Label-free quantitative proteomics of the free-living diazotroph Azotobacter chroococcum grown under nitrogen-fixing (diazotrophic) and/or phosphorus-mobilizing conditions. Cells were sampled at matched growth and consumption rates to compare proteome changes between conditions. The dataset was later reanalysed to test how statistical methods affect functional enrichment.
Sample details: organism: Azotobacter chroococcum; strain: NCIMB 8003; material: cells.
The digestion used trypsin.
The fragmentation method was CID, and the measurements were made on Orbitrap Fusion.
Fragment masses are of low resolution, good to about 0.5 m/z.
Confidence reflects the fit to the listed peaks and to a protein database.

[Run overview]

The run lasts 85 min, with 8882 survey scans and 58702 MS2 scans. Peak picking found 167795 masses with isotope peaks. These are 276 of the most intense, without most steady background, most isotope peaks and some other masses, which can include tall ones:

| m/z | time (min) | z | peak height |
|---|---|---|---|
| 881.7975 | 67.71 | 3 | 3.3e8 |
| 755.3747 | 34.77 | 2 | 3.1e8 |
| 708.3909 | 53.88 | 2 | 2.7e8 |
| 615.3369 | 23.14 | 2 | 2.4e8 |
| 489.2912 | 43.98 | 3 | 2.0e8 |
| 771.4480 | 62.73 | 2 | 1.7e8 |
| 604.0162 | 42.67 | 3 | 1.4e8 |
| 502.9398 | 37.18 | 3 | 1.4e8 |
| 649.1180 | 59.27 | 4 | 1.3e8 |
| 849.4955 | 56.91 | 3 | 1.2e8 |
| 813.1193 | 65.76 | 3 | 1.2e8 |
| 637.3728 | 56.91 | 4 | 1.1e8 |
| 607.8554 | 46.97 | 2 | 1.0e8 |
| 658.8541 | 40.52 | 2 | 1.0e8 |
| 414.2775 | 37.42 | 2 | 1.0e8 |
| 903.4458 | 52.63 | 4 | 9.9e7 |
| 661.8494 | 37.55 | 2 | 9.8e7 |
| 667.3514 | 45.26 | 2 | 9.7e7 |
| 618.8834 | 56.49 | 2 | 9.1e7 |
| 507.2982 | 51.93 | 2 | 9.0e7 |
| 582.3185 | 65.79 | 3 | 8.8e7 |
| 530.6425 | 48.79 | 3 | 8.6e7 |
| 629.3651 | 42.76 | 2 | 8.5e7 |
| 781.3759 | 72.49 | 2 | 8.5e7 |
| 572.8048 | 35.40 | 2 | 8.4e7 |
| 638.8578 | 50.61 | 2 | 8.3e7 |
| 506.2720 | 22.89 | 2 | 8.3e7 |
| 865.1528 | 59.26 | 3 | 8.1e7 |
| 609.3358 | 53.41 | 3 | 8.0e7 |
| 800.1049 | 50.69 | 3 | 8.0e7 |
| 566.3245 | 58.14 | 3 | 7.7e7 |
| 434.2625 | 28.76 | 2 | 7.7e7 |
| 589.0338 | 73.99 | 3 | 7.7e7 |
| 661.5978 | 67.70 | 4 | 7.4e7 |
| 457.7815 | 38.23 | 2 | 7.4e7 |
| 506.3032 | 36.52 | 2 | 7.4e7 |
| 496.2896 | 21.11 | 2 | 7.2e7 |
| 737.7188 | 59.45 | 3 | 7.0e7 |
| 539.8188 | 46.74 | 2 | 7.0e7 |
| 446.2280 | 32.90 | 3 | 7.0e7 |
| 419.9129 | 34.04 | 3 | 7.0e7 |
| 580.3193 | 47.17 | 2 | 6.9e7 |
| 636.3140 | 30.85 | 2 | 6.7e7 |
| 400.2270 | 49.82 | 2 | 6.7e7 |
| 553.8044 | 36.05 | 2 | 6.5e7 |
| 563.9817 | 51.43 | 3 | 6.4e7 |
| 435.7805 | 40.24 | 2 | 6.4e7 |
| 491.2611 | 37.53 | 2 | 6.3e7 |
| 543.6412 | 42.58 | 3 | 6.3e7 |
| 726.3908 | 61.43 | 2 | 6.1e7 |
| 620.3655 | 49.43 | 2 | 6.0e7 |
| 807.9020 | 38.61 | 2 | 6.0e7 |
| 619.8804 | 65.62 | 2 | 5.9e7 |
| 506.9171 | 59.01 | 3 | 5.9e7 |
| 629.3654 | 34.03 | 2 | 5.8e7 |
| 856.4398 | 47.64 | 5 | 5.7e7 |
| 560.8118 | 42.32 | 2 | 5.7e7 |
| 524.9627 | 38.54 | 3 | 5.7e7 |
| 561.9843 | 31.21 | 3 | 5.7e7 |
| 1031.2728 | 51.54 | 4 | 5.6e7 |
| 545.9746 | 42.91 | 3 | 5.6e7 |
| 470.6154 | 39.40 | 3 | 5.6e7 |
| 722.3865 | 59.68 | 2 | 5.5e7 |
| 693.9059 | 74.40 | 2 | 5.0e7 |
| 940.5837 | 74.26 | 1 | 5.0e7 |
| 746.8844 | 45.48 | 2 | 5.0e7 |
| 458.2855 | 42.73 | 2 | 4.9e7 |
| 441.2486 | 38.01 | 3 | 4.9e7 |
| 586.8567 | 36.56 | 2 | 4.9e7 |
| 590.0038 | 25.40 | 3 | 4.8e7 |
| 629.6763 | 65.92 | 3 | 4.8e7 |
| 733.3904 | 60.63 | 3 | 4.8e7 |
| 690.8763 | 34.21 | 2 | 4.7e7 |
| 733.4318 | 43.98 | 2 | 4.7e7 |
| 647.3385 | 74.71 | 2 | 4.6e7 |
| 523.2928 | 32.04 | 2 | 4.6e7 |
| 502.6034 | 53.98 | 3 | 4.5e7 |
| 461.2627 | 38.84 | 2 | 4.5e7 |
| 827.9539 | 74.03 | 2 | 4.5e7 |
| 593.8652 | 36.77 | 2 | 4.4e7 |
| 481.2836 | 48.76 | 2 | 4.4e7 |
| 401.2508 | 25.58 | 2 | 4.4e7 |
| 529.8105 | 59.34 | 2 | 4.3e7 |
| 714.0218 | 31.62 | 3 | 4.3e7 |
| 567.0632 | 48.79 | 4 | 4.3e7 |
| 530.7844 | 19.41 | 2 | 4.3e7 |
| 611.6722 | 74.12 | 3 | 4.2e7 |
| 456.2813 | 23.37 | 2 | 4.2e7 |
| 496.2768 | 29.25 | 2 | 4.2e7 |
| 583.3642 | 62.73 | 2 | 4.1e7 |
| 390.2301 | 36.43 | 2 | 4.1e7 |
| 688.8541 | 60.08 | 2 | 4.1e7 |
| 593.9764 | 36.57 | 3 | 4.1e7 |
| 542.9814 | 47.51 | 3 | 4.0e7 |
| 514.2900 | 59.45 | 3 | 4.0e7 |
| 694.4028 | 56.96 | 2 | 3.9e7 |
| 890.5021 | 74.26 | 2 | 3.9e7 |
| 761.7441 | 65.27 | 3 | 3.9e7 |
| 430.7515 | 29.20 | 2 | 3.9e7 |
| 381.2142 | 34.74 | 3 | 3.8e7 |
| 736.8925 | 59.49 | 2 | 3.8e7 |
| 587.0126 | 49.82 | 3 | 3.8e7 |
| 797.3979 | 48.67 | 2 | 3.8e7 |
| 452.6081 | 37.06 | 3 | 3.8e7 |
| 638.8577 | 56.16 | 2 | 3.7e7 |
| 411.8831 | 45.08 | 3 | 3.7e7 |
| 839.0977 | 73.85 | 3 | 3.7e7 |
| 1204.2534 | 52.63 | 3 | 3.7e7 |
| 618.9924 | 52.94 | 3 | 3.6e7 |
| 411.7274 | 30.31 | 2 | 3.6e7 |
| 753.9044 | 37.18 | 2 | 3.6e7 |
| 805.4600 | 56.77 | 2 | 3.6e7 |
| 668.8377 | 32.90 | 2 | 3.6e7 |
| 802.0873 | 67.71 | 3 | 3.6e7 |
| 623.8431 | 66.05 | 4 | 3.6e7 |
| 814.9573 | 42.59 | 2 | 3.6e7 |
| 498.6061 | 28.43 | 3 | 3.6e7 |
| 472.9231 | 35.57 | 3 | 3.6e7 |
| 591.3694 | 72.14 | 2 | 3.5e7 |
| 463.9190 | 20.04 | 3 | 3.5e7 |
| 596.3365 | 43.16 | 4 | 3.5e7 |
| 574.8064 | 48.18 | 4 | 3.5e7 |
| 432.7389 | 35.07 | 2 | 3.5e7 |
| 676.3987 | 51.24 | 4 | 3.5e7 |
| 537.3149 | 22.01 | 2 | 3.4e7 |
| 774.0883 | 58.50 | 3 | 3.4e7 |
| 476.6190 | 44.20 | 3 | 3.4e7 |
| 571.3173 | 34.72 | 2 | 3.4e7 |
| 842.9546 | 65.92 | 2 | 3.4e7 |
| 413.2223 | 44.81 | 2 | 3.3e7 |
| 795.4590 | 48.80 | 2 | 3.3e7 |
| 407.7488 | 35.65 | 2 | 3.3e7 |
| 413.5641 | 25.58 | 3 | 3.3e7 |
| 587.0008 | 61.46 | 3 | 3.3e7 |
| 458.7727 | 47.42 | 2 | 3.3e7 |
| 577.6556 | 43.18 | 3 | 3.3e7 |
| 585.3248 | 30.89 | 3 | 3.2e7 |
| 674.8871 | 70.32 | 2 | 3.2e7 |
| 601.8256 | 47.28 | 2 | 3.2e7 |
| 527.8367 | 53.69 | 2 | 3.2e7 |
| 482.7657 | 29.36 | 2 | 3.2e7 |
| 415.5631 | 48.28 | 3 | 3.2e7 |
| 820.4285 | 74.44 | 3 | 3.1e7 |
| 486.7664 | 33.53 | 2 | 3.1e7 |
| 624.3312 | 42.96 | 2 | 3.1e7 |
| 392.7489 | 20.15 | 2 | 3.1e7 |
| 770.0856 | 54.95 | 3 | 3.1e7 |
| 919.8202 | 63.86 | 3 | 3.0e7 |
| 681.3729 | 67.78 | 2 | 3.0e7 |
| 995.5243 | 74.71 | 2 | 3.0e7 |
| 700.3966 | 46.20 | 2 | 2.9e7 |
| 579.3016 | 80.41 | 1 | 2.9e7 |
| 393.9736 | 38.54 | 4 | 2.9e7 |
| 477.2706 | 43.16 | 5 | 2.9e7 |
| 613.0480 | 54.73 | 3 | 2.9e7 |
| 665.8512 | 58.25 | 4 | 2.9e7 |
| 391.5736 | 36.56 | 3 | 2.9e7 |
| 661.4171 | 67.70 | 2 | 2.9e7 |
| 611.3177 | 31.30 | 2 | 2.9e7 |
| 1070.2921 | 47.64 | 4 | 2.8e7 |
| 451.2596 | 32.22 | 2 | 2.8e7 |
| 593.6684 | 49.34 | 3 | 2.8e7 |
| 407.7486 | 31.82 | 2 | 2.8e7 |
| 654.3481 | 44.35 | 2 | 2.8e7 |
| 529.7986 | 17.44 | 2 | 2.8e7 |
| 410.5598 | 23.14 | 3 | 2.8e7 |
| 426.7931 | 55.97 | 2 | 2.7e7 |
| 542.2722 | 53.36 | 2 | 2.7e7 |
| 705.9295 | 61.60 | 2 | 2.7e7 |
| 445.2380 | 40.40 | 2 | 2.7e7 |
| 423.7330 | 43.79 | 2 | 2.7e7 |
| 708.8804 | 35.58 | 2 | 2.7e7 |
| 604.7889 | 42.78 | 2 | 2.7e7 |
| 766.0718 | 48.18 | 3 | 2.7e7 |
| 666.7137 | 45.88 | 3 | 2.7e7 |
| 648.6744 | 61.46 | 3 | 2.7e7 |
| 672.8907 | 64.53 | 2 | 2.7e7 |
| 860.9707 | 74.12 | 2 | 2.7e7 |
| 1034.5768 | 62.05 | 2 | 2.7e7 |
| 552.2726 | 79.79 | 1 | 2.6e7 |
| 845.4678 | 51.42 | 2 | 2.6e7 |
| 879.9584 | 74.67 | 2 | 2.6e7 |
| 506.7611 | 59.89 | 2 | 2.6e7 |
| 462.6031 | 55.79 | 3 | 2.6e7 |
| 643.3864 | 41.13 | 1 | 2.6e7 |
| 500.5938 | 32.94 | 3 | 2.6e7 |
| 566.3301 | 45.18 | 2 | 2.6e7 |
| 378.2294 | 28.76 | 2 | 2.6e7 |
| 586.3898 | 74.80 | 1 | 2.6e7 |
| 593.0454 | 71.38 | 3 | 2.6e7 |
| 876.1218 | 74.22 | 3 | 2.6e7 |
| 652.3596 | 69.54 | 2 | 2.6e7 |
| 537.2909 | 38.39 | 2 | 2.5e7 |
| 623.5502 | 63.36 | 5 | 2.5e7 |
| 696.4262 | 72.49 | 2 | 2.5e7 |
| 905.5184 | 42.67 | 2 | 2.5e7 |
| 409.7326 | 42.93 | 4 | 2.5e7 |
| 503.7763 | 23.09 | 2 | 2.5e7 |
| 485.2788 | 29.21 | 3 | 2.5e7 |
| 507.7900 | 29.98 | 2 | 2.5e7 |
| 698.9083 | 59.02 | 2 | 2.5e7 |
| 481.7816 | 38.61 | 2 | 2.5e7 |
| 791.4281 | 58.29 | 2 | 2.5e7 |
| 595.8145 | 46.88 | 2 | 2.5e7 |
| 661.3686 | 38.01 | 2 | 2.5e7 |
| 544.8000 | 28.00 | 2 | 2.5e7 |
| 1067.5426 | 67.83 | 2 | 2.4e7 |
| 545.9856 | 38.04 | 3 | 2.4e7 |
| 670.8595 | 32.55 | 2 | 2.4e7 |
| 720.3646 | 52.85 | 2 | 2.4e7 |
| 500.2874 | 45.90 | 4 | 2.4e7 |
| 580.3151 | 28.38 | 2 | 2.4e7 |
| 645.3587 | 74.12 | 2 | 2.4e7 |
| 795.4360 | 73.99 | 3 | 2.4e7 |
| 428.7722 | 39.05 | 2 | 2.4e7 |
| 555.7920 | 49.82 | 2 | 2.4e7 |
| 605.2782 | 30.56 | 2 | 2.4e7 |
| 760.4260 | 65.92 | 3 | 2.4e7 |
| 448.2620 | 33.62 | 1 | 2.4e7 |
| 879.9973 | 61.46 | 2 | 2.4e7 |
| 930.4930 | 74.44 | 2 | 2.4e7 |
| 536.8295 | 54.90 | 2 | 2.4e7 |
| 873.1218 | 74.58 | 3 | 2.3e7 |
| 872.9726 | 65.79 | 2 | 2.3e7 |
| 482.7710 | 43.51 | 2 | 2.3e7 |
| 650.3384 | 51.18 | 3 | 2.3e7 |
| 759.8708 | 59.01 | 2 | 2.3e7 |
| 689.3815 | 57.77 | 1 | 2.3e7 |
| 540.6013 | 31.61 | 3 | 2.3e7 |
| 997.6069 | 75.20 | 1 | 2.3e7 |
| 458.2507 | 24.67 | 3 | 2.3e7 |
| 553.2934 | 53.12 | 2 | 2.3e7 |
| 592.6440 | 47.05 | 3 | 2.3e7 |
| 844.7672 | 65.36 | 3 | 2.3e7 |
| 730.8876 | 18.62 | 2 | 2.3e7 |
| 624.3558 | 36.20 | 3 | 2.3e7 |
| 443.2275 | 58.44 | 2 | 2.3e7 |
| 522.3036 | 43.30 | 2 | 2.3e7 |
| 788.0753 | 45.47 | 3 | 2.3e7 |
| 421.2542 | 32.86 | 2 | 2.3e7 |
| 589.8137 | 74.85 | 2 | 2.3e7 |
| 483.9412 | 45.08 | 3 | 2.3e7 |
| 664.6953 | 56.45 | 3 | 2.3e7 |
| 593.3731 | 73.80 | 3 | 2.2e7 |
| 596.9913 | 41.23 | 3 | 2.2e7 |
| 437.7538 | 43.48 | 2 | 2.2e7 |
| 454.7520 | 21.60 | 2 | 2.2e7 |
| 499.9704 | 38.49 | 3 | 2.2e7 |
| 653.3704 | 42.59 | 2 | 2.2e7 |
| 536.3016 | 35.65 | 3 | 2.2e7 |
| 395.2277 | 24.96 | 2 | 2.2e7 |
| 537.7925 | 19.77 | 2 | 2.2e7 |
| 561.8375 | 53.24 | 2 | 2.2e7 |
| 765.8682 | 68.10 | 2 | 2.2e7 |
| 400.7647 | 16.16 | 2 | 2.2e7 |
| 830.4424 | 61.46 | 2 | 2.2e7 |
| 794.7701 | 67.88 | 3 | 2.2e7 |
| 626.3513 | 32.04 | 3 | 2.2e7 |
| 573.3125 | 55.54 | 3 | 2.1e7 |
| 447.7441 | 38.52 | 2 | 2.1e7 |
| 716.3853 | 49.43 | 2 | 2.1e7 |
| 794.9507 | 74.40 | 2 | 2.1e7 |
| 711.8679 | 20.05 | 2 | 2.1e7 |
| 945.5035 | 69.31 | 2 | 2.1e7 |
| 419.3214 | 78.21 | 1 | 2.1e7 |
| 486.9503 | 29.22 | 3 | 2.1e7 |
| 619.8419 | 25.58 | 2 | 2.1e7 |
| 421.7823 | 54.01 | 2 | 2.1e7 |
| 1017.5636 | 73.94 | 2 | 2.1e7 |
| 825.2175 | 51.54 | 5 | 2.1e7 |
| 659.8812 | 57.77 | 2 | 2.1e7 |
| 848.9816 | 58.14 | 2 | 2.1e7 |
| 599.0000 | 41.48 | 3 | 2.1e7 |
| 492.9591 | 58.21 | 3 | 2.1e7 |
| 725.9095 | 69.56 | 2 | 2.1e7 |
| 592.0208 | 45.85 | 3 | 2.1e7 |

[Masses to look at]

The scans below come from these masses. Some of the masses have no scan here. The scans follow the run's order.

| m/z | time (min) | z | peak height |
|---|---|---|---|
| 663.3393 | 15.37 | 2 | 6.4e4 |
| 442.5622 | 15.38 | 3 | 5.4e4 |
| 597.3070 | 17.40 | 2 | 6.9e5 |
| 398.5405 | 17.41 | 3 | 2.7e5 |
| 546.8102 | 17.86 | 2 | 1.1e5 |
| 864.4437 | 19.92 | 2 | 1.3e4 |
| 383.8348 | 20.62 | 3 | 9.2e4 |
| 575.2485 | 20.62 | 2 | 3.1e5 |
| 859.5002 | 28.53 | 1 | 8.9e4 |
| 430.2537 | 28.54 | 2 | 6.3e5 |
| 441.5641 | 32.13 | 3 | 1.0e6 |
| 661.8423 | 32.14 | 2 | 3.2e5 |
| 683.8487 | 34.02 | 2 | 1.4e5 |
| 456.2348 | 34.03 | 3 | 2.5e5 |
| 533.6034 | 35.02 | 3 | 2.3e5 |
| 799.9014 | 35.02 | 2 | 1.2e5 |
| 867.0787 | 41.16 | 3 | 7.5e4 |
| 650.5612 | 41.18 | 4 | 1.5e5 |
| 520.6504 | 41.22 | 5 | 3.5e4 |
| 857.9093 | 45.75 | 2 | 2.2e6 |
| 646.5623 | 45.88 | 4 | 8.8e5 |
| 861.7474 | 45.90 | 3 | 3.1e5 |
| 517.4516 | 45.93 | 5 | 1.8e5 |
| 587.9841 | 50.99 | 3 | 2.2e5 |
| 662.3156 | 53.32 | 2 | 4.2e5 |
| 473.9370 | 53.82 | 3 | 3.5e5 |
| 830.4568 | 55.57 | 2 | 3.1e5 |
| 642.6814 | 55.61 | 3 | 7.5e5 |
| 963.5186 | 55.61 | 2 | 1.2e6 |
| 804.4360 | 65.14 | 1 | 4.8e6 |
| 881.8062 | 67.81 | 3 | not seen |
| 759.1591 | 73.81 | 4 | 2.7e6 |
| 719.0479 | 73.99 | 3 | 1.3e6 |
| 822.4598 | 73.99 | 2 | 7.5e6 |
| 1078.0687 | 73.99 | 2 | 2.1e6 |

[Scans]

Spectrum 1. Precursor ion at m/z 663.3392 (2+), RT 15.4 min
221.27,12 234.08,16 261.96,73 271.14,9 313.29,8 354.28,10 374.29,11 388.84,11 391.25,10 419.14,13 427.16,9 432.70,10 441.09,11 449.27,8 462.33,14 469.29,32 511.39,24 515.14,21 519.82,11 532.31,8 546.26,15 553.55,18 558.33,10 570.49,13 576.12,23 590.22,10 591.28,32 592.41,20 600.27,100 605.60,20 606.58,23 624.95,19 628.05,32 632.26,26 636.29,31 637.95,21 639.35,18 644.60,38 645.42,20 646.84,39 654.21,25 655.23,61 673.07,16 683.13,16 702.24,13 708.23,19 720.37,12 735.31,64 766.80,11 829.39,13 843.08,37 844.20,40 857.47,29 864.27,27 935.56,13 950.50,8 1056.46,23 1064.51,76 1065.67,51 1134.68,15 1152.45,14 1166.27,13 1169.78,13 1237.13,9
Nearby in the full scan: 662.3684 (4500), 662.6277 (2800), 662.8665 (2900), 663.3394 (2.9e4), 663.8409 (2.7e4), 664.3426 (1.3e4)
Interpreted peaks: y2 +SR (261.96); y3 +E (391.25); y4 +A (462.33); y5 +E (591.28); y6 +E (720.37); y7 +H (857.47); y9 +QA (1056.46); b4 (469.29); b6 +HE (735.31); b7 +E (864.27); b8 +A (935.56); b9 +E (1064.51); y6-H2O (702.24); precursor-H2O++ (654.21); precursor-NH3++ (655.23); b9 isotope (1065.67)
Call: LRQAHEEAESR
Estimated confidence: very strong, 99%

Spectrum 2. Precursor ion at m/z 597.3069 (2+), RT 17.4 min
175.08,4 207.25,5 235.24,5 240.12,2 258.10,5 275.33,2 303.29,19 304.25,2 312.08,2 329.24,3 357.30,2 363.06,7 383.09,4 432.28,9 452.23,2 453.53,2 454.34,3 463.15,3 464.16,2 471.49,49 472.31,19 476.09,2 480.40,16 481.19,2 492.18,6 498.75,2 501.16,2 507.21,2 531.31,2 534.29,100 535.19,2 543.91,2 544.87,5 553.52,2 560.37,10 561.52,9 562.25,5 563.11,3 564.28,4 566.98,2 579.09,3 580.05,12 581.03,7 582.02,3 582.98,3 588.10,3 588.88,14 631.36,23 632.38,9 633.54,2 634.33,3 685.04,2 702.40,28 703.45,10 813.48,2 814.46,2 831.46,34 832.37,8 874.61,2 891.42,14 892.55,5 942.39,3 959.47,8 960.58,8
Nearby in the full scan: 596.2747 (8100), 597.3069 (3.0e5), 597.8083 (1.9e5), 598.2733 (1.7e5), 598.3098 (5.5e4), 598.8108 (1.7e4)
Interpreted peaks: y1 +R (175.08); y2 +K (303.29); y3 +E (432.28); y4 +Q (560.37); y5 +A (631.36); y6 +A (702.40); y7 +E (831.46); y8 +Q (959.47); y8++ (480.40); b2 +AY (235.24); b3 +Q (363.06); b4 +E (492.18); b6 +AA (634.33); b8 +QE (891.42); y7-H2O (813.48); y8-NH3 (942.39); y8-H2O++ (471.49); a2 (207.25); y5 isotope (632.38); y6 isotope (703.45); y7 isotope (832.37); b8 isotope (892.55)
Call: AYQEAAQEKR
Estimated confidence: very strong, 99%

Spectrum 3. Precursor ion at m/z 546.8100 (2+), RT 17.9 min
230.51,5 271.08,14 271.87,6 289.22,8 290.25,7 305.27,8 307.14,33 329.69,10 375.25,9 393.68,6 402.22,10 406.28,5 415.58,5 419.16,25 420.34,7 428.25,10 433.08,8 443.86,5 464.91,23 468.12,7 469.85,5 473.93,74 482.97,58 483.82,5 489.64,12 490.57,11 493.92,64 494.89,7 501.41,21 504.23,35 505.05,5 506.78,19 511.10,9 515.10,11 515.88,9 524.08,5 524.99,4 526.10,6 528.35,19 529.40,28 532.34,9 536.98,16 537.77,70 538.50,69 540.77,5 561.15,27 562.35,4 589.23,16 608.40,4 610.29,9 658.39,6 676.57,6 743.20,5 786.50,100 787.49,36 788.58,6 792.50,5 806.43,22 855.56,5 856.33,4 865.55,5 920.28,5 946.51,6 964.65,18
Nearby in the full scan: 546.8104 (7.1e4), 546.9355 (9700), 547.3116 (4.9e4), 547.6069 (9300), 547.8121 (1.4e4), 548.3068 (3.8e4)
Interpreted peaks: y2 +C[Carbamidomethyl]K (307.14); y4 +PK (532.34); y5 +G (589.23); y7 +YI (865.55); b4 (504.23); b5 +G (561.15); b6 +P (658.39); b6++ (329.69); b7 +K (786.50); b8 +C[Carbamidomethyl] (946.51); b8++ (473.93); precursor-H2O++ (537.77); b4 isotope (505.05); b5 isotope (562.35); b7 isotope (787.49)
Call: ARYIGPKC[Carbamidomethyl]K
Estimated confidence: very strong, 99%

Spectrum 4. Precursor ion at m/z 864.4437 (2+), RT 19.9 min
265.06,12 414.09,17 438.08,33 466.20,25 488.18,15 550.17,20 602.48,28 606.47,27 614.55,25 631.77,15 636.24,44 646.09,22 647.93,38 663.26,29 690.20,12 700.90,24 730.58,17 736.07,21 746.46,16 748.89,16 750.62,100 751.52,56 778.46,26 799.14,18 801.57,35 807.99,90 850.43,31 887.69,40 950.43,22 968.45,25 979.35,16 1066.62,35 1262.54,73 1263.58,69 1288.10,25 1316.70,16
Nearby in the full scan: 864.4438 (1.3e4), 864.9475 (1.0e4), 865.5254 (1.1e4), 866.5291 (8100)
Interpreted peaks: y5 (663.26); y6 +D (778.46); y8 +SN (979.35); y9 +S (1066.62); y11 +PV (1262.54); y11++ (631.77); b4 (466.20); b9 (950.43); y11 isotope (1263.58)
Call: TQVHPVSSNDHIHTR
Estimated confidence: strong, 90%

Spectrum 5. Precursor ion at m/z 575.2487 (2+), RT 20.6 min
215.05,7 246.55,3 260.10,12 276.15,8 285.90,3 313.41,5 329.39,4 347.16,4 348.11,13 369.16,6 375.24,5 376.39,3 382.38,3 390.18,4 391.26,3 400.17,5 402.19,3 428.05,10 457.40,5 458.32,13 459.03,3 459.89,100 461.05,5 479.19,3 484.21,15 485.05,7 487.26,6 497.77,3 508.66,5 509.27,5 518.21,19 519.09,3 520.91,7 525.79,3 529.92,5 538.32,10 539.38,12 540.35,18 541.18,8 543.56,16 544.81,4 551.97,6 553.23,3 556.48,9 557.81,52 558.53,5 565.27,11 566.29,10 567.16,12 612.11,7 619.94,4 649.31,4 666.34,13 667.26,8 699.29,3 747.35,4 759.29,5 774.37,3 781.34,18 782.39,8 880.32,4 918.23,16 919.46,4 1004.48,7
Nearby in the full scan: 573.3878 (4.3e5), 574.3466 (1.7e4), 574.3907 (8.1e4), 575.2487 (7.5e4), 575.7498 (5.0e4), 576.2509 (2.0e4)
Interpreted peaks: y4 (538.32); y5 +Q (666.34); y6 +D (781.34); y7++ +H (459.89); b3 +AC[Carbamidomethyl]H (369.16); b4 +D (484.21); b6 +QF (759.29); b7++ +R (458.32); y5-NH3 (649.31); y6 isotope (782.39)
Call: AC[Carbamidomethyl]HDQFRTD
Estimated confidence: very strong, 99%

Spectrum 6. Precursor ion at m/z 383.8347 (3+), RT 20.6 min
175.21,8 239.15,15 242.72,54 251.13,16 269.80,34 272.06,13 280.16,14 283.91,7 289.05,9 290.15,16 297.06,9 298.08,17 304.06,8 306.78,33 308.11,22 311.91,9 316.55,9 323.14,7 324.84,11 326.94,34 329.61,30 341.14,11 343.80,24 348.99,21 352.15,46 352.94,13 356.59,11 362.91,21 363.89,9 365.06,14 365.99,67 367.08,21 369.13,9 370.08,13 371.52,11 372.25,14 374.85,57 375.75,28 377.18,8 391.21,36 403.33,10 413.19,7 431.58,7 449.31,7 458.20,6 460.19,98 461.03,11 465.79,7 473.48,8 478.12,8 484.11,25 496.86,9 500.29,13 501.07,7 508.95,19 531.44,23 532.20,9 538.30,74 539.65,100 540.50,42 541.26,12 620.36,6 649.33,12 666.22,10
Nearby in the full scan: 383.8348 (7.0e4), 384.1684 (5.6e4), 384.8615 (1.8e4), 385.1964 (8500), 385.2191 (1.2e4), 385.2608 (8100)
The same neutral mass as scan 5, at another charge and at about the same time. The peaks in common include scan 5's b3, b4, b7++, y4, y5 and y7++.
Interpreted peaks: y3 +RTD (391.21); y4 +F (538.30); y4++ (269.80); y5 +Q (666.22); y7++ +HD (460.19); y8++ +C[Carbamidomethyl] (539.65); b3 +AC[Carbamidomethyl]H (369.13); b4 +D (484.11); b4++ (242.72); b5++ +Q (306.78); b7++ +FR (458.20); b8++ +T (508.95); b7-H2O++ (449.31); a3 (341.14)
Call: AC[Carbamidomethyl]HDQFRTD
Estimated confidence: very strong, 99%

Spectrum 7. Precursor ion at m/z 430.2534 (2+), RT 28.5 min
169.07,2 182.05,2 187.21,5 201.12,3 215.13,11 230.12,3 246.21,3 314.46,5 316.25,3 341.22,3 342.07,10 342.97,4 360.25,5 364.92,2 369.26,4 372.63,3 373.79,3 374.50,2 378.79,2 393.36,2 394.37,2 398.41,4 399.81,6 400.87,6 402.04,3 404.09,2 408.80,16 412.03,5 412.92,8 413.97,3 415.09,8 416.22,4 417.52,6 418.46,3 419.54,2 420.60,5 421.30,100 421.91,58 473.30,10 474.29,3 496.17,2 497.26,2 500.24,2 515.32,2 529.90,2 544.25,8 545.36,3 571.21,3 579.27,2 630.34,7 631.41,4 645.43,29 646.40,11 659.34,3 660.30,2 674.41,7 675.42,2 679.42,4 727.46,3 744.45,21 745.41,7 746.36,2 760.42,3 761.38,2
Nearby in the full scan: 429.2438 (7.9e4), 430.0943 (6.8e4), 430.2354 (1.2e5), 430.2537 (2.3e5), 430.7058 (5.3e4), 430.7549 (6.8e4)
Interpreted peaks: y4 (360.25); y5 +L (473.30); y7 +TA (645.43); y8 +D (760.42); b2 +VD (215.13); b3 +T (316.25); b5 +AL (500.24); y2-NH3 (201.12); b4-H2O (369.26); a2 (187.21); precursor-H2O++ (421.30); y5 isotope (474.29); y7 isotope (646.40)
Call: VDTALAAAK
Estimated confidence: very strong, 99%

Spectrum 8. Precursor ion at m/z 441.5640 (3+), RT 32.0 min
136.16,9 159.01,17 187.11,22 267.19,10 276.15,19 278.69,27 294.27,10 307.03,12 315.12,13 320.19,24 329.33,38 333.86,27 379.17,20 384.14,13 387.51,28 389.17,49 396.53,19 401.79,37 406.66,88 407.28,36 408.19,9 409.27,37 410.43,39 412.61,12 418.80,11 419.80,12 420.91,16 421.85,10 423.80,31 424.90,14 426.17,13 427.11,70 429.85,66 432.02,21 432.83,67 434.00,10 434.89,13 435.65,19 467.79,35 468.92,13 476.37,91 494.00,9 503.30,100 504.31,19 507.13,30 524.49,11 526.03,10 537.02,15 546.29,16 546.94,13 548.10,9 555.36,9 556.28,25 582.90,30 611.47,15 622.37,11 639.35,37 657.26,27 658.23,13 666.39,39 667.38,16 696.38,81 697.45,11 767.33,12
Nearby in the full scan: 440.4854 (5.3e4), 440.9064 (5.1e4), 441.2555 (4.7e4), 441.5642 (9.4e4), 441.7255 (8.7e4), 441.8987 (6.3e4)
Interpreted peaks: y2 +TR (276.15); y3 +L (389.17); y4 +N (503.30); y5 +Y (666.39); y5++ (333.86); y6 +T (767.33); b2 +RH (294.27); b3 +D (409.27); b4 +F (556.28); b4++ (278.69); b5 +T (657.26); b5++ (329.33); b7++ +YN (467.79); b8++ +L (524.49); precursor-H2O+++ (435.65); imm Y (136.16); y4 isotope (504.31); b5 isotope (658.23); y5 isotope (667.38)
Call: RHDFTYNLTR
Estimated confidence: very strong, 99%

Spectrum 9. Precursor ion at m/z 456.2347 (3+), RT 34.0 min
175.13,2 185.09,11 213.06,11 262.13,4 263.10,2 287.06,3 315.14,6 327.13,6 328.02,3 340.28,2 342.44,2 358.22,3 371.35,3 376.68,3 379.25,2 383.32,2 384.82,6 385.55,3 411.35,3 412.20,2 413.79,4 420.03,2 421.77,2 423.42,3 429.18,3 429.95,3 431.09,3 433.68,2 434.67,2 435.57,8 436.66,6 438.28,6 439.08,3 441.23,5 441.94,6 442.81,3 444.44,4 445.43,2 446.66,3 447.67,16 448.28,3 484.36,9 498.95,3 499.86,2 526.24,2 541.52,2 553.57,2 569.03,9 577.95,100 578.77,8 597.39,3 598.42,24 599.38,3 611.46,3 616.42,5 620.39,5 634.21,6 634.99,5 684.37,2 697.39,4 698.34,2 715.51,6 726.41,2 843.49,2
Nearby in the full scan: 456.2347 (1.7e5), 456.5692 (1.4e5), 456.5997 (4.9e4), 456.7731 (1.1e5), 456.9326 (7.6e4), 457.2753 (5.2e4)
Interpreted peaks: y1 +R (175.13); y2 +S (262.13); y5 +RSD (620.39); y8++ +GFG (441.23); y11++ +GTD (577.95); b2 +VL (213.06); b4 +GT (371.35); y11-H2O++ (569.03); a2 (185.09)
Call: VLGTDGFGRSDSR
Estimated confidence: strong, 90%

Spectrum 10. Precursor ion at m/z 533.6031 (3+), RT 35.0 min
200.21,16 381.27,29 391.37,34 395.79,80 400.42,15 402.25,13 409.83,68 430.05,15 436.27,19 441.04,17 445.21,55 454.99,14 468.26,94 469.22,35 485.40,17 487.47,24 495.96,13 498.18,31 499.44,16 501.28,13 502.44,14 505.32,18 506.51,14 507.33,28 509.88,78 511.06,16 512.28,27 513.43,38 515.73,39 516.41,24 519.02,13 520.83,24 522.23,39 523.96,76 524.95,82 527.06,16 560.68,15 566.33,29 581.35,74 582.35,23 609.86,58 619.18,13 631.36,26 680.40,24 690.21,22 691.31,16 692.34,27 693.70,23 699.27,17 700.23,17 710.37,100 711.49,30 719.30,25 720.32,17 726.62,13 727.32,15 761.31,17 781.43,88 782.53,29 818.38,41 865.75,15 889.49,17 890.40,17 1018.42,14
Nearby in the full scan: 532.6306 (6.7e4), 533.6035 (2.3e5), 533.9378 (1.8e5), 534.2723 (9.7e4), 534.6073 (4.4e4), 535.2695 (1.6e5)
Interpreted peaks: y3 +YAK (381.27); y4 +S (468.26); y5 +I (581.35); y6 +E (710.37); y7 +A (781.43); y7++ (391.37); y8++ +V (441.04); y9++ +E (505.32); b6 (719.30); b7 +V (818.38); b7++ (409.83); b8 +A (889.49); b8++ (445.21); b9 +E (1018.42); b9++ (509.88); b10++ +I (566.33); b11++ +S (609.86); b13++ +YA (727.32); y6-H2O (692.34); b8-H2O++ (436.27); a4 (402.25); b2 or y2-H2O (200.21); y4 isotope (469.22); y5 isotope (582.35); y6 isotope (711.49); y7 isotope (782.53)
Call: AKTEC[Carbamidomethyl]EVAEISYAK
Estimated confidence: very strong, 99%

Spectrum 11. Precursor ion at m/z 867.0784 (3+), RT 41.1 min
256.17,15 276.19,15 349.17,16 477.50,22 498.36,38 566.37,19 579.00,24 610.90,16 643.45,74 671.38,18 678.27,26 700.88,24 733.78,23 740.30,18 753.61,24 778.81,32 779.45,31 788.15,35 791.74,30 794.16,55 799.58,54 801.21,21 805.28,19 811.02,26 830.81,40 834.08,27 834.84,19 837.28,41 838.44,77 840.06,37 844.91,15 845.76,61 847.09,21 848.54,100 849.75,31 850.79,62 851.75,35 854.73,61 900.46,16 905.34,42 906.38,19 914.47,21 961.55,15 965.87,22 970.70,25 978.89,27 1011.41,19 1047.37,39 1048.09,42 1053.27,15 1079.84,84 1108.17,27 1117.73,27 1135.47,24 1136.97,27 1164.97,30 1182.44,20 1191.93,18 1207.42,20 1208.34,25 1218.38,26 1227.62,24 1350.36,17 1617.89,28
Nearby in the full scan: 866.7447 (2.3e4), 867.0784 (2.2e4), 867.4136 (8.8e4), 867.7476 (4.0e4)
Interpreted peaks: y5 (643.45); y7 +DF (905.34); y9 +DD (1135.47); y12++ +RDV (753.61); y14++ +PA (837.28); y16++ +TM[Oxidation] (961.55); y17++ +V (1011.41); y18++ +H (1079.84); y20++ +QQ (1207.42); b6 (678.27); b7 +T (779.45); b17++ (978.89); y3-H2O (349.17); b19-H2O++ (1108.17); y7 isotope (906.38)
Call: GKQQHVTM[Oxidation]PARDVDDDFFEYGK
Estimated confidence: strong, 90%

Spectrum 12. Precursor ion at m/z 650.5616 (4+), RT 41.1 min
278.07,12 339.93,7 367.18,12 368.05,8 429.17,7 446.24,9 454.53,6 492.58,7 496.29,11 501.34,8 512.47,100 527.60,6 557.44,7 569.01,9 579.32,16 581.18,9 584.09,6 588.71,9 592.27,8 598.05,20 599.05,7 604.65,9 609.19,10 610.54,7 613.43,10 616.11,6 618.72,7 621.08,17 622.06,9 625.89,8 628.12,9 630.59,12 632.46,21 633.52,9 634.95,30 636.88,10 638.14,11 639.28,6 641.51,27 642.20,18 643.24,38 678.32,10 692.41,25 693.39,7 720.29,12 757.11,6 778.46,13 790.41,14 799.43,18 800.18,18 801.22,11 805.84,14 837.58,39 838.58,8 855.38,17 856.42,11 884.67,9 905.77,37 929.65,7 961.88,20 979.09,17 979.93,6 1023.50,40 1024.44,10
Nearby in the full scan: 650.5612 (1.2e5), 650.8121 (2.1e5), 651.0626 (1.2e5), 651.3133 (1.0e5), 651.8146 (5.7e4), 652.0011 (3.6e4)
Same neutral mass as scan 11, at another charge and at about the same time. The peaks in common include that scan's b6, b17++, y5, y14++ and y16++.
Interpreted peaks: y3 +YGK (367.18); y4 +E (496.29); y5 +F (643.24); y6 +F (790.41); y14++ (837.58); y16++ +TM[Oxidation] (961.88); y18+++ +HV (720.29); b5 (579.32); b6 +V (678.32); b6++ (339.93); b9 +TM[Oxidation]P (1023.50); b9++ (512.47); b11++ +AR (625.89); b16++ (905.77); b17++ +F (979.09); b9 isotope (1024.44)
Call: GKQQHVTM[Oxidation]PARDVDDDFFEYGK
Estimated confidence: very strong, 99%

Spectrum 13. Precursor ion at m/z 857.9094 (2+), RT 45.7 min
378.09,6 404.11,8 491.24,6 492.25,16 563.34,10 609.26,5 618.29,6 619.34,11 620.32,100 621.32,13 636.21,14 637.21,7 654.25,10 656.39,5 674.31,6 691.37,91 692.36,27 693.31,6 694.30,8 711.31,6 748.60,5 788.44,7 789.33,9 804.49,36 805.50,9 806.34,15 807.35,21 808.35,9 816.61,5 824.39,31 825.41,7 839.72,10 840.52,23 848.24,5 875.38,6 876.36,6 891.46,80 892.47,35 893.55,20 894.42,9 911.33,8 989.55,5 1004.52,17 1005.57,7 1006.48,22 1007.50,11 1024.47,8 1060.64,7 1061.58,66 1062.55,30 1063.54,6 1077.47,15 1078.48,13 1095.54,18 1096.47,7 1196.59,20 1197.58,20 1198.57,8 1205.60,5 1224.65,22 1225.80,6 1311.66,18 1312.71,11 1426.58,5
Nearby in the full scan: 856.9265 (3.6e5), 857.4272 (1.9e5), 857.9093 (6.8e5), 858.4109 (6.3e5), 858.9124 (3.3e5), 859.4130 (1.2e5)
Interpreted peaks: y4 (378.09); y5 +N (492.25); y6 +A (563.34); y7 +G (620.32); y8 +A (691.37); y9 +I (804.49); y10 +S (891.46); y11 +L (1004.52); y12 +G (1061.58); y13 +Y (1224.65); y14 +S (1311.66); y14++ (656.39); y15 +D (1426.58); b4 (404.11); b5 +S (491.24); b6 +Y (654.25); b7 +G (711.31); b8 +L (824.39); b9 +S (911.33); b10 +I (1024.47); b11 +A (1095.54); y8-NH3 (674.31); b6-H2O (636.21); b7-NH3 (694.30); b8-H2O (806.34); b8-NH3 (807.35); b10-H2O (1006.48); b11-H2O (1077.47); b13-H2O (1205.60); y7 isotope (621.32); y8 isotope (692.36); y9 isotope (805.50); b8-NH3 isotope (808.35); b8 isotope (825.41); y10 isotope (892.47); y11 isotope (1005.57); y12 isotope (1062.55); b11 isotope (1096.47); y13 isotope (1225.80); y14 isotope (1312.71)
Call: NSSDSYGLSIAGANSGSK
Estimated confidence: very strong, 99%

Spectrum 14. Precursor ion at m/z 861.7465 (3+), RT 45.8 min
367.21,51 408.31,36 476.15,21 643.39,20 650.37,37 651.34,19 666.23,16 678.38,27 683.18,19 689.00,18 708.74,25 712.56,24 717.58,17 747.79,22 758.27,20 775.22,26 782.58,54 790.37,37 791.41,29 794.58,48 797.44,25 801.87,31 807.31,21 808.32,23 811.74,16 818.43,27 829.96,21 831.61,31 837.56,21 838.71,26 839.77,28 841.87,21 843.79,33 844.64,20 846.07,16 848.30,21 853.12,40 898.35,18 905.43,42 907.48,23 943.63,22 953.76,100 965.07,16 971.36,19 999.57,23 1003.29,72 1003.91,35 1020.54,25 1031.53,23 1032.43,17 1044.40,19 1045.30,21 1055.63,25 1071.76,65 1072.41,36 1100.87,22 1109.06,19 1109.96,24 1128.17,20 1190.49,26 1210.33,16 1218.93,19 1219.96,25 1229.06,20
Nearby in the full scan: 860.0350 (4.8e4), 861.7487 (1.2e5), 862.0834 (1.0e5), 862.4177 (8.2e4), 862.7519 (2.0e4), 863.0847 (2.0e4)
Relative to scan 11, the neutral mass is about 16.00 Da lighter. The peaks in common include scan 11's b6, y5, y7 and y14++. Moved by the same mass, divided by the ion's charge: scan 11's y16++ to 953.76, y17++ to 1003.29, y18++ to 1071.76.
Interpreted peaks: y3 +YGK (367.21); y5 +FE (643.39); y6 +F (790.37); y7 +D (905.43); y8 +D (1020.54); y14++ (837.56); y16++ +TM (953.76); y17++ +V (1003.29); y18++ +H (1071.76); b6 (678.38); b14++ (782.58); b18++ (1044.40); b19++ +E (1109.06); b20++ or y20-H2O++ (1190.49)
Call: GKQQHVTMPARDVDDDFFEYGK
Estimated confidence: very strong, 99%

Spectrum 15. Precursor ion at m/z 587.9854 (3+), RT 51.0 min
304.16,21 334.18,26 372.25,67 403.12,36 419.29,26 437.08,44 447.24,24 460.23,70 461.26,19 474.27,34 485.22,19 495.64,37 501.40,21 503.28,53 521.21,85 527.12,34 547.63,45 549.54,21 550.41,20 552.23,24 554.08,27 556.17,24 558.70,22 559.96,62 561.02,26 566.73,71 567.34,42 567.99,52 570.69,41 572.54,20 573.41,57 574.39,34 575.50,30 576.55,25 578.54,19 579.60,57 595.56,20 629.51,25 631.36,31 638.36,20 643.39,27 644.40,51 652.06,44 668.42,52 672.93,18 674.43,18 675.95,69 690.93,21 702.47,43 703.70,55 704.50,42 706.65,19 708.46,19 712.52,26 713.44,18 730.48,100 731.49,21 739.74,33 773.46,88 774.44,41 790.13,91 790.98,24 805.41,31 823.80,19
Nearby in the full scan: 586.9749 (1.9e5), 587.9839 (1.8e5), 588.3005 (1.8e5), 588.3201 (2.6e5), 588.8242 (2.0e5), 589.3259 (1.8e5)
Interpreted peaks: none made
Call: not identified

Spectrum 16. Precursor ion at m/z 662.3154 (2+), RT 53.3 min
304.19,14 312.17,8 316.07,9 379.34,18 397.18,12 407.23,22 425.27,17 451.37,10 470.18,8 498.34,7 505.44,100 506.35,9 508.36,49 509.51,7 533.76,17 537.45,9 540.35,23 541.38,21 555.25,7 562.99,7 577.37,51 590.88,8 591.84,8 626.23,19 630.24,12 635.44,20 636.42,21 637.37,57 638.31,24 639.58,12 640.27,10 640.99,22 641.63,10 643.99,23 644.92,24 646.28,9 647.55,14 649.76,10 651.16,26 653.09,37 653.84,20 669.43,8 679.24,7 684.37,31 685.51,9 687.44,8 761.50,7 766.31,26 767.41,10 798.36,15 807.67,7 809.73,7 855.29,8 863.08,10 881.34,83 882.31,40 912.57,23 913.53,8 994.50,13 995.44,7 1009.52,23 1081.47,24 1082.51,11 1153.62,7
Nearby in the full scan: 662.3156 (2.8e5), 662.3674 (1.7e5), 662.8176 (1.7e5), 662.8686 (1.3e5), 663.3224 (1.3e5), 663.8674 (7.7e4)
Interpreted peaks: y2 +ER (304.19); y3 +F (451.37); y4 +G (508.36); y5 +E (637.37); y6 +E (766.31); y7 +D (881.34); y8 +I (994.50); b6 (687.44); b3-H2O (312.17); b4-H2O (425.27); b5-H2O (540.35); b6-H2O (669.43); b7-H2O (798.36); b8-H2O (855.29); precursor-H2O++ (653.09); y4 isotope (509.51); y5 isotope (638.31); y6 isotope (767.41); y7 isotope (882.31); y8 isotope (995.44)
Call: DLTIDEEGFER
Estimated confidence: very strong, 99%

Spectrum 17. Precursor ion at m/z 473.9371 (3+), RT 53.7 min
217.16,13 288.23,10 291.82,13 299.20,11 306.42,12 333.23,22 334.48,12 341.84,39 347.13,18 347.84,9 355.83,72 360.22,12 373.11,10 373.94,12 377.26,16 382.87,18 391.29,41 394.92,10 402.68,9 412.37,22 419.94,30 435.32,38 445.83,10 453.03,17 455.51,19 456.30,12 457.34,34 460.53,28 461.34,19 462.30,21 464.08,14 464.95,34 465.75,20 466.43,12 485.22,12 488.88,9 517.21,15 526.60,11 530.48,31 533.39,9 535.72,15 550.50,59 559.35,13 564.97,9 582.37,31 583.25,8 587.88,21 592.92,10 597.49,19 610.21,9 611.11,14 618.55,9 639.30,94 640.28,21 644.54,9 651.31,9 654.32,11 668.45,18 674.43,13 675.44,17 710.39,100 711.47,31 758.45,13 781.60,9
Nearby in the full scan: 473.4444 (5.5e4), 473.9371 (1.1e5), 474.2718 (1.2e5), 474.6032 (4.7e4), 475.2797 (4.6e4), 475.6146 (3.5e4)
Interpreted peaks: y3 +EMR (435.32); y4 +F (582.37); y5 +G (639.30); y6 +A (710.39); y7++ +L (412.37); b5 (597.49); b7 +LA (781.60); b7++ (391.29); b8++ +G (419.94); y2-H2O (288.23); y6++ or b6++ (355.83); y4 isotope (583.25); y5 isotope (640.28); y6 isotope (711.47)
Call: IKNQLLAGFEMR
Estimated confidence: very strong, 99%

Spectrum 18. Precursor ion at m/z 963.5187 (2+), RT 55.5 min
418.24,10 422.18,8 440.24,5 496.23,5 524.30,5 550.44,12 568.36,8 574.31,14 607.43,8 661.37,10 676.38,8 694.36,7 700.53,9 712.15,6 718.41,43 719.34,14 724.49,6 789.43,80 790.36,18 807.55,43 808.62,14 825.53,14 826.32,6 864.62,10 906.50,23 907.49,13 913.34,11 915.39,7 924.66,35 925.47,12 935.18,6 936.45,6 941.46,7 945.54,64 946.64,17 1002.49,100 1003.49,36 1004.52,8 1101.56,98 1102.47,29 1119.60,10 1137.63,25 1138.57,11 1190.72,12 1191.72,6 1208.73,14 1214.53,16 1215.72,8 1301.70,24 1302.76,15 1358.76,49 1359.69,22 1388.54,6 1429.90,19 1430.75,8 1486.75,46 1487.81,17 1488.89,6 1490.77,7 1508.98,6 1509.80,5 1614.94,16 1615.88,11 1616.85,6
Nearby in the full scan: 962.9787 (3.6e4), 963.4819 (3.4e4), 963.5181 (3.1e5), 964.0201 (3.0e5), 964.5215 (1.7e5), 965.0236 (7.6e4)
Interpreted peaks: y4 (418.24); y6 +GV (574.31); y7 +S (661.37); y8 +G (718.41); y9 +A (789.43); y11 +GV (945.54); y12 +G (1002.49); y13 +V (1101.56); y15 +SI (1301.70); y16 +G (1358.76); y17 +A (1429.90); y18 +G (1486.75); y20 +GA (1614.94); y21++ +I (864.62); y22++ +P (913.34); b5 (440.24); b7 +GA (568.36); b10 +GSI (825.53); b11 +V (924.66); b14 +GGV (1137.63); b15 +A (1208.73); b19 (1508.98); b5-H2O (422.18); b7-H2O (550.44); b8-H2O (607.43); b9-H2O (694.36); b10-H2O (807.55); b11-H2O (906.50); b14-H2O (1119.60); b15-H2O (1190.72); b19-H2O (1490.77); y8 isotope (719.34); y9 isotope (790.36); b10-H2O isotope (808.62); b11-H2O isotope (907.49); b11 isotope (925.47); y11 isotope (946.64); y12 isotope (1003.49); y13 isotope (1102.47); b14 isotope (1138.57); y15 isotope (1302.76); y16 isotope (1359.69); y17 isotope (1430.75); y18 isotope (1487.81); b19 isotope (1509.80); y20 isotope (1615.88)
Call: TPIGAGAGSIVGGVAGSGVGEGR
Estimated confidence: very strong, 99%

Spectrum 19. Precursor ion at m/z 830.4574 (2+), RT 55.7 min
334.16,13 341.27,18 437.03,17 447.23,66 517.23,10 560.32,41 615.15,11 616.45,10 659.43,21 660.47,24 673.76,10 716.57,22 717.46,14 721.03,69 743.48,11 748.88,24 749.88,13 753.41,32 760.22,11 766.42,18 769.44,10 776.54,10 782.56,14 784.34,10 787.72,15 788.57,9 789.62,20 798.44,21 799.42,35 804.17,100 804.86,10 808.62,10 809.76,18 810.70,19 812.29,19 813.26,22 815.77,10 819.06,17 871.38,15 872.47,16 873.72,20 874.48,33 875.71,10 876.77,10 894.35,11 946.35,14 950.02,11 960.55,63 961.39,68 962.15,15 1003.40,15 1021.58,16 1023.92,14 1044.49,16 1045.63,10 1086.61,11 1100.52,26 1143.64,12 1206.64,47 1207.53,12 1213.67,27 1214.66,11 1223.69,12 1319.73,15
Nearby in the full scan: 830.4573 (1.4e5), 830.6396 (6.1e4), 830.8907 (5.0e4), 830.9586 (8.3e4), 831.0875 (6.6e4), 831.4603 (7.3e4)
Interpreted peaks: y4 (447.23); y5 +I (560.32); y6 +V (659.43); y8 +SQ (874.48); y9 +M[Oxidation] (1021.58); y11 +GQ (1206.64); y12 +L (1319.73); y12++ (660.47); b3 +LNI (341.27); b10 (1100.52); b11 +I (1213.67); b7-NH3 or y7-H2O (769.44); y11 isotope (1207.53); b11 isotope (1214.66)
Call: LNILGQM[Oxidation]SQVIGQSR
Estimated confidence: very strong, 99%

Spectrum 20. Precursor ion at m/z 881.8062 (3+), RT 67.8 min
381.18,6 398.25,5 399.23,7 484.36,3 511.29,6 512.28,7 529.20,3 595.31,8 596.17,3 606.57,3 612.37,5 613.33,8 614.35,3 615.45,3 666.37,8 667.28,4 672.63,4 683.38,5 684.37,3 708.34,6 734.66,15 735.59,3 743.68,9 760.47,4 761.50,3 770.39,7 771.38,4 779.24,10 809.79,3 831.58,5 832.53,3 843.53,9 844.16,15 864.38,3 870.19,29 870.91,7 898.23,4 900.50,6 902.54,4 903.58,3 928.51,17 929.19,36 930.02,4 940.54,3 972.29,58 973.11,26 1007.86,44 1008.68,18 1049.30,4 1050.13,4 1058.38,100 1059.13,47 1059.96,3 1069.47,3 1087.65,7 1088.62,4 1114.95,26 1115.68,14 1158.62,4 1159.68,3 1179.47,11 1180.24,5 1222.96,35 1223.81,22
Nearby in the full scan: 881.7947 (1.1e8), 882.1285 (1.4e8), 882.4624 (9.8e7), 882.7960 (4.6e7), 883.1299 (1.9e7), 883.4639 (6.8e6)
Interpreted peaks: none made
Call: no peptide assigned

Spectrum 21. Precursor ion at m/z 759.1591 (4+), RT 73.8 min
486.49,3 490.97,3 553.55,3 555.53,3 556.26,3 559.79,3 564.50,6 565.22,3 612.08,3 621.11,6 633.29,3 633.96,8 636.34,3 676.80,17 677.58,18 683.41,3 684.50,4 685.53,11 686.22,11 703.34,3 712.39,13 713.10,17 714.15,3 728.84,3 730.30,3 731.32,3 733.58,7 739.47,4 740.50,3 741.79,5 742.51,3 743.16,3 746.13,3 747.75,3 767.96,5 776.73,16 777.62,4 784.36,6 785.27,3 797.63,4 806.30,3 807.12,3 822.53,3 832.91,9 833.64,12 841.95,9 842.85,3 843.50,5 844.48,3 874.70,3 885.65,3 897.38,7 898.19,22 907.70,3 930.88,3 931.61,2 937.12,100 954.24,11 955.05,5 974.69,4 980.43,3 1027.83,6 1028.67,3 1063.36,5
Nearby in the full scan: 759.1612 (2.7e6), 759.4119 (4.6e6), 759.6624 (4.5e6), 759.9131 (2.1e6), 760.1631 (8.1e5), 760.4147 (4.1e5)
Interpreted peaks: y7 (843.50); y11++ (676.80); y12++ +A (712.39); y13++ +Q (776.73); y16++ +LEL (954.24); b6 (684.50); b15++ (841.95); b12++ or y17+++ (685.53); y7 isotope (844.48)
Call: LLSVRDPQAFLELQASFFKPNEQAER
Estimated confidence: moderate, 75%
Runners-up: IISVRDPQAFLELQASFFKPNEQAER - very weak, 25%
Leucine and isoleucine cannot be told apart here.

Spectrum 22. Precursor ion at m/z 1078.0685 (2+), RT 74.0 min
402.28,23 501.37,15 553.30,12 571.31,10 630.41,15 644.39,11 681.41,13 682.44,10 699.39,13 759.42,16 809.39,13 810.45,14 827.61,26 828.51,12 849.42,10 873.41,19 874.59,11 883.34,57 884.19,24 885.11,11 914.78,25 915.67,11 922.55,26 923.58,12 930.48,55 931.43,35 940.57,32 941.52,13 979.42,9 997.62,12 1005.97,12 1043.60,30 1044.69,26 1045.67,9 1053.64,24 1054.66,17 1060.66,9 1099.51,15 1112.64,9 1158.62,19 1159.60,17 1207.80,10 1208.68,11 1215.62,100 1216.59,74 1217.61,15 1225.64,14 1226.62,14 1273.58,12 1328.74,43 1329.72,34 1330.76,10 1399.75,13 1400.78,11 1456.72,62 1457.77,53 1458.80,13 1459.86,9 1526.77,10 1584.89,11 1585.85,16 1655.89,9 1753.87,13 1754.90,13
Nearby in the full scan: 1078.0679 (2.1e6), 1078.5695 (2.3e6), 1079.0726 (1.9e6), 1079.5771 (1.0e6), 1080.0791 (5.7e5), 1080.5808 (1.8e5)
Interpreted peaks: y3 +QVR (402.28); y4 +V (501.37); y5 +E (630.41); y6 +E (759.42); y7 +N (873.41); y8 +G (930.48); y9 +L (1043.60); y10 +D (1158.62); y11 +G (1215.62); y12 +L (1328.74); y13 +A (1399.75); y14 +G (1456.72); y15 +Q (1584.89); y16++ +L (849.42); y19++ +LEA (1005.97); b6 (571.31); b7 +Q (699.39); b10 +GAL (940.57); b11 +G (997.62); b12 +D (1112.64); b13 +L (1225.64); b18 (1753.87); b6-H2O (553.30); b7-H2O (681.41); b9-H2O (809.39); b9-NH3 (810.45); b10-H2O (922.55); b13-NH3 (1208.68); y7 isotope (874.59); b10-H2O isotope (923.58); y8 isotope (931.43); b10 isotope (941.52); y10 isotope (1159.60); y11 isotope (1216.59); y12 isotope (1329.72); y13 isotope (1400.78); y14 isotope (1457.77); b18 isotope (1754.90)
Call: GSLEALQGALGDLGNEEVQVR
Estimated confidence: very strong, 99%

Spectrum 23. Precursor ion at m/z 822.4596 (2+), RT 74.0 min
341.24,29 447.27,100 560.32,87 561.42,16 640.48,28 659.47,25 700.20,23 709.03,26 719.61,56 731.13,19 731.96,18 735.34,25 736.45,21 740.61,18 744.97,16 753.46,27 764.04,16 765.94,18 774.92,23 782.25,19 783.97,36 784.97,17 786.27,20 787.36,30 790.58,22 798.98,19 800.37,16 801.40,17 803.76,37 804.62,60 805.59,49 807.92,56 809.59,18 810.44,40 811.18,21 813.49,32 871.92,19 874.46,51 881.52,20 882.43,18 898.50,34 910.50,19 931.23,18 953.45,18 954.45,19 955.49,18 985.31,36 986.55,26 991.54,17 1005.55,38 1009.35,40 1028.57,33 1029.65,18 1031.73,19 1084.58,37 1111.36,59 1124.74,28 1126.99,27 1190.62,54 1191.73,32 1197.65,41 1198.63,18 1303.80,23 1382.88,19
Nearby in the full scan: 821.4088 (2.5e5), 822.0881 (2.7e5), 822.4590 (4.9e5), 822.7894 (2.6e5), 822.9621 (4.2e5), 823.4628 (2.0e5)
Relative to scan 19, the neutral mass is about 16.00 Da lighter. Shared peaks include scan 19's b3, y4, y5, y6 and y8. Moved by the same mass: that scan's b10 to 1084.58, b11 to 1197.65, y9 to 1005.55, y11 to 1190.62, y12 to 1303.80.
Interpreted peaks: y4 (447.27); y5 +I (560.32); y6 +V (659.47); y7 +Q (787.36); y8 +S (874.46); y9 +M (1005.55); y11 +GQ (1190.62); y12 +L (1303.80); y13++ +I (709.03); y14++ +N (765.94); b3 +LNI (341.24); b10 (1084.58); b11 +I (1197.65); b13 +GQ (1382.88); b7-NH3 (753.46); precursor-H2O++ (813.49); y5 isotope (561.42); y11 isotope (1191.73); b11 isotope (1198.63)
Call: LNILGQMSQVIGQSR
Estimated confidence: very strong, 99%

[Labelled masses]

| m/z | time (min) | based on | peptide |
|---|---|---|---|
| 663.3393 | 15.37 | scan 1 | LRQAHEEAESR |
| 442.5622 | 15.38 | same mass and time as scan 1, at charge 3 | LRQAHEEAESR |
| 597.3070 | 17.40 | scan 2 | AYQEAAQEKR |
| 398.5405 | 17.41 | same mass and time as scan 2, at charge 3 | AYQEAAQEKR |
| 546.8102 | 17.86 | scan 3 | ARYIGPKC[Carbamidomethyl]K |
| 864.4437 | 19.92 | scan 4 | TQVHPVSSNDHIHTR |
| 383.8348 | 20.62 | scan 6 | AC[Carbamidomethyl]HDQFRTD |
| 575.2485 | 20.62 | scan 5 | AC[Carbamidomethyl]HDQFRTD |
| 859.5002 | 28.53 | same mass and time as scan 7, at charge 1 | VDTALAAAK |
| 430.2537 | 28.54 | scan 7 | VDTALAAAK |
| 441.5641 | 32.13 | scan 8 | RHDFTYNLTR |
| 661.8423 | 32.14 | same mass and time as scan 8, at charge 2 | RHDFTYNLTR |
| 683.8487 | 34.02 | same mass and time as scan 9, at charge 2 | VLGTDGFGRSDSR |
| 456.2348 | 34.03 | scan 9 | VLGTDGFGRSDSR |
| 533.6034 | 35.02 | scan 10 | AKTEC[Carbamidomethyl]EVAEISYAK |
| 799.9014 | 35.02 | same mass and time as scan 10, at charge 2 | AKTEC[Carbamidomethyl]EVAEISYAK |
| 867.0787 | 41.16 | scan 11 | GKQQHVTM[Oxidation]PARDVDDDFFEYGK |
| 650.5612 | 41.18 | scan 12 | GKQQHVTM[Oxidation]PARDVDDDFFEYGK |
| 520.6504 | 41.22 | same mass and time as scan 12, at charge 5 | GKQQHVTM[Oxidation]PARDVDDDFFEYGK |
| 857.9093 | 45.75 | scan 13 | NSSDSYGLSIAGANSGSK |
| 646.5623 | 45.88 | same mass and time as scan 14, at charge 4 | GKQQHVTMPARDVDDDFFEYGK |
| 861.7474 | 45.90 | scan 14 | GKQQHVTMPARDVDDDFFEYGK |
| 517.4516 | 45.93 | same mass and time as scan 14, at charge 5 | GKQQHVTMPARDVDDDFFEYGK |
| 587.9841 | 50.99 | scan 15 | no label |
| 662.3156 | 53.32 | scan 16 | DLTIDEEGFER |
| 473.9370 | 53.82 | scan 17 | IKNQLLAGFEMR |
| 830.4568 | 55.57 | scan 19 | LNILGQM[Oxidation]SQVIGQSR |
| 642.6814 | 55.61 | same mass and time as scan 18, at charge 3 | TPIGAGAGSIVGGVAGSGVGEGR |
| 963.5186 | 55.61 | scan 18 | TPIGAGAGSIVGGVAGSGVGEGR |
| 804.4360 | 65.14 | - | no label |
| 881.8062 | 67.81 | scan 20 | no label |
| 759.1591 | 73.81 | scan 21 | LLSVRDPQAFLELQASFFKPNEQAER (I or L uncertain) |
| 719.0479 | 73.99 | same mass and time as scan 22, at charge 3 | GSLEALQGALGDLGNEEVQVR |
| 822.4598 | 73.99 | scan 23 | LNILGQMSQVIGQSR |
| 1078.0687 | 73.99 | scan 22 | GSLEALQGALGDLGNEEVQVR |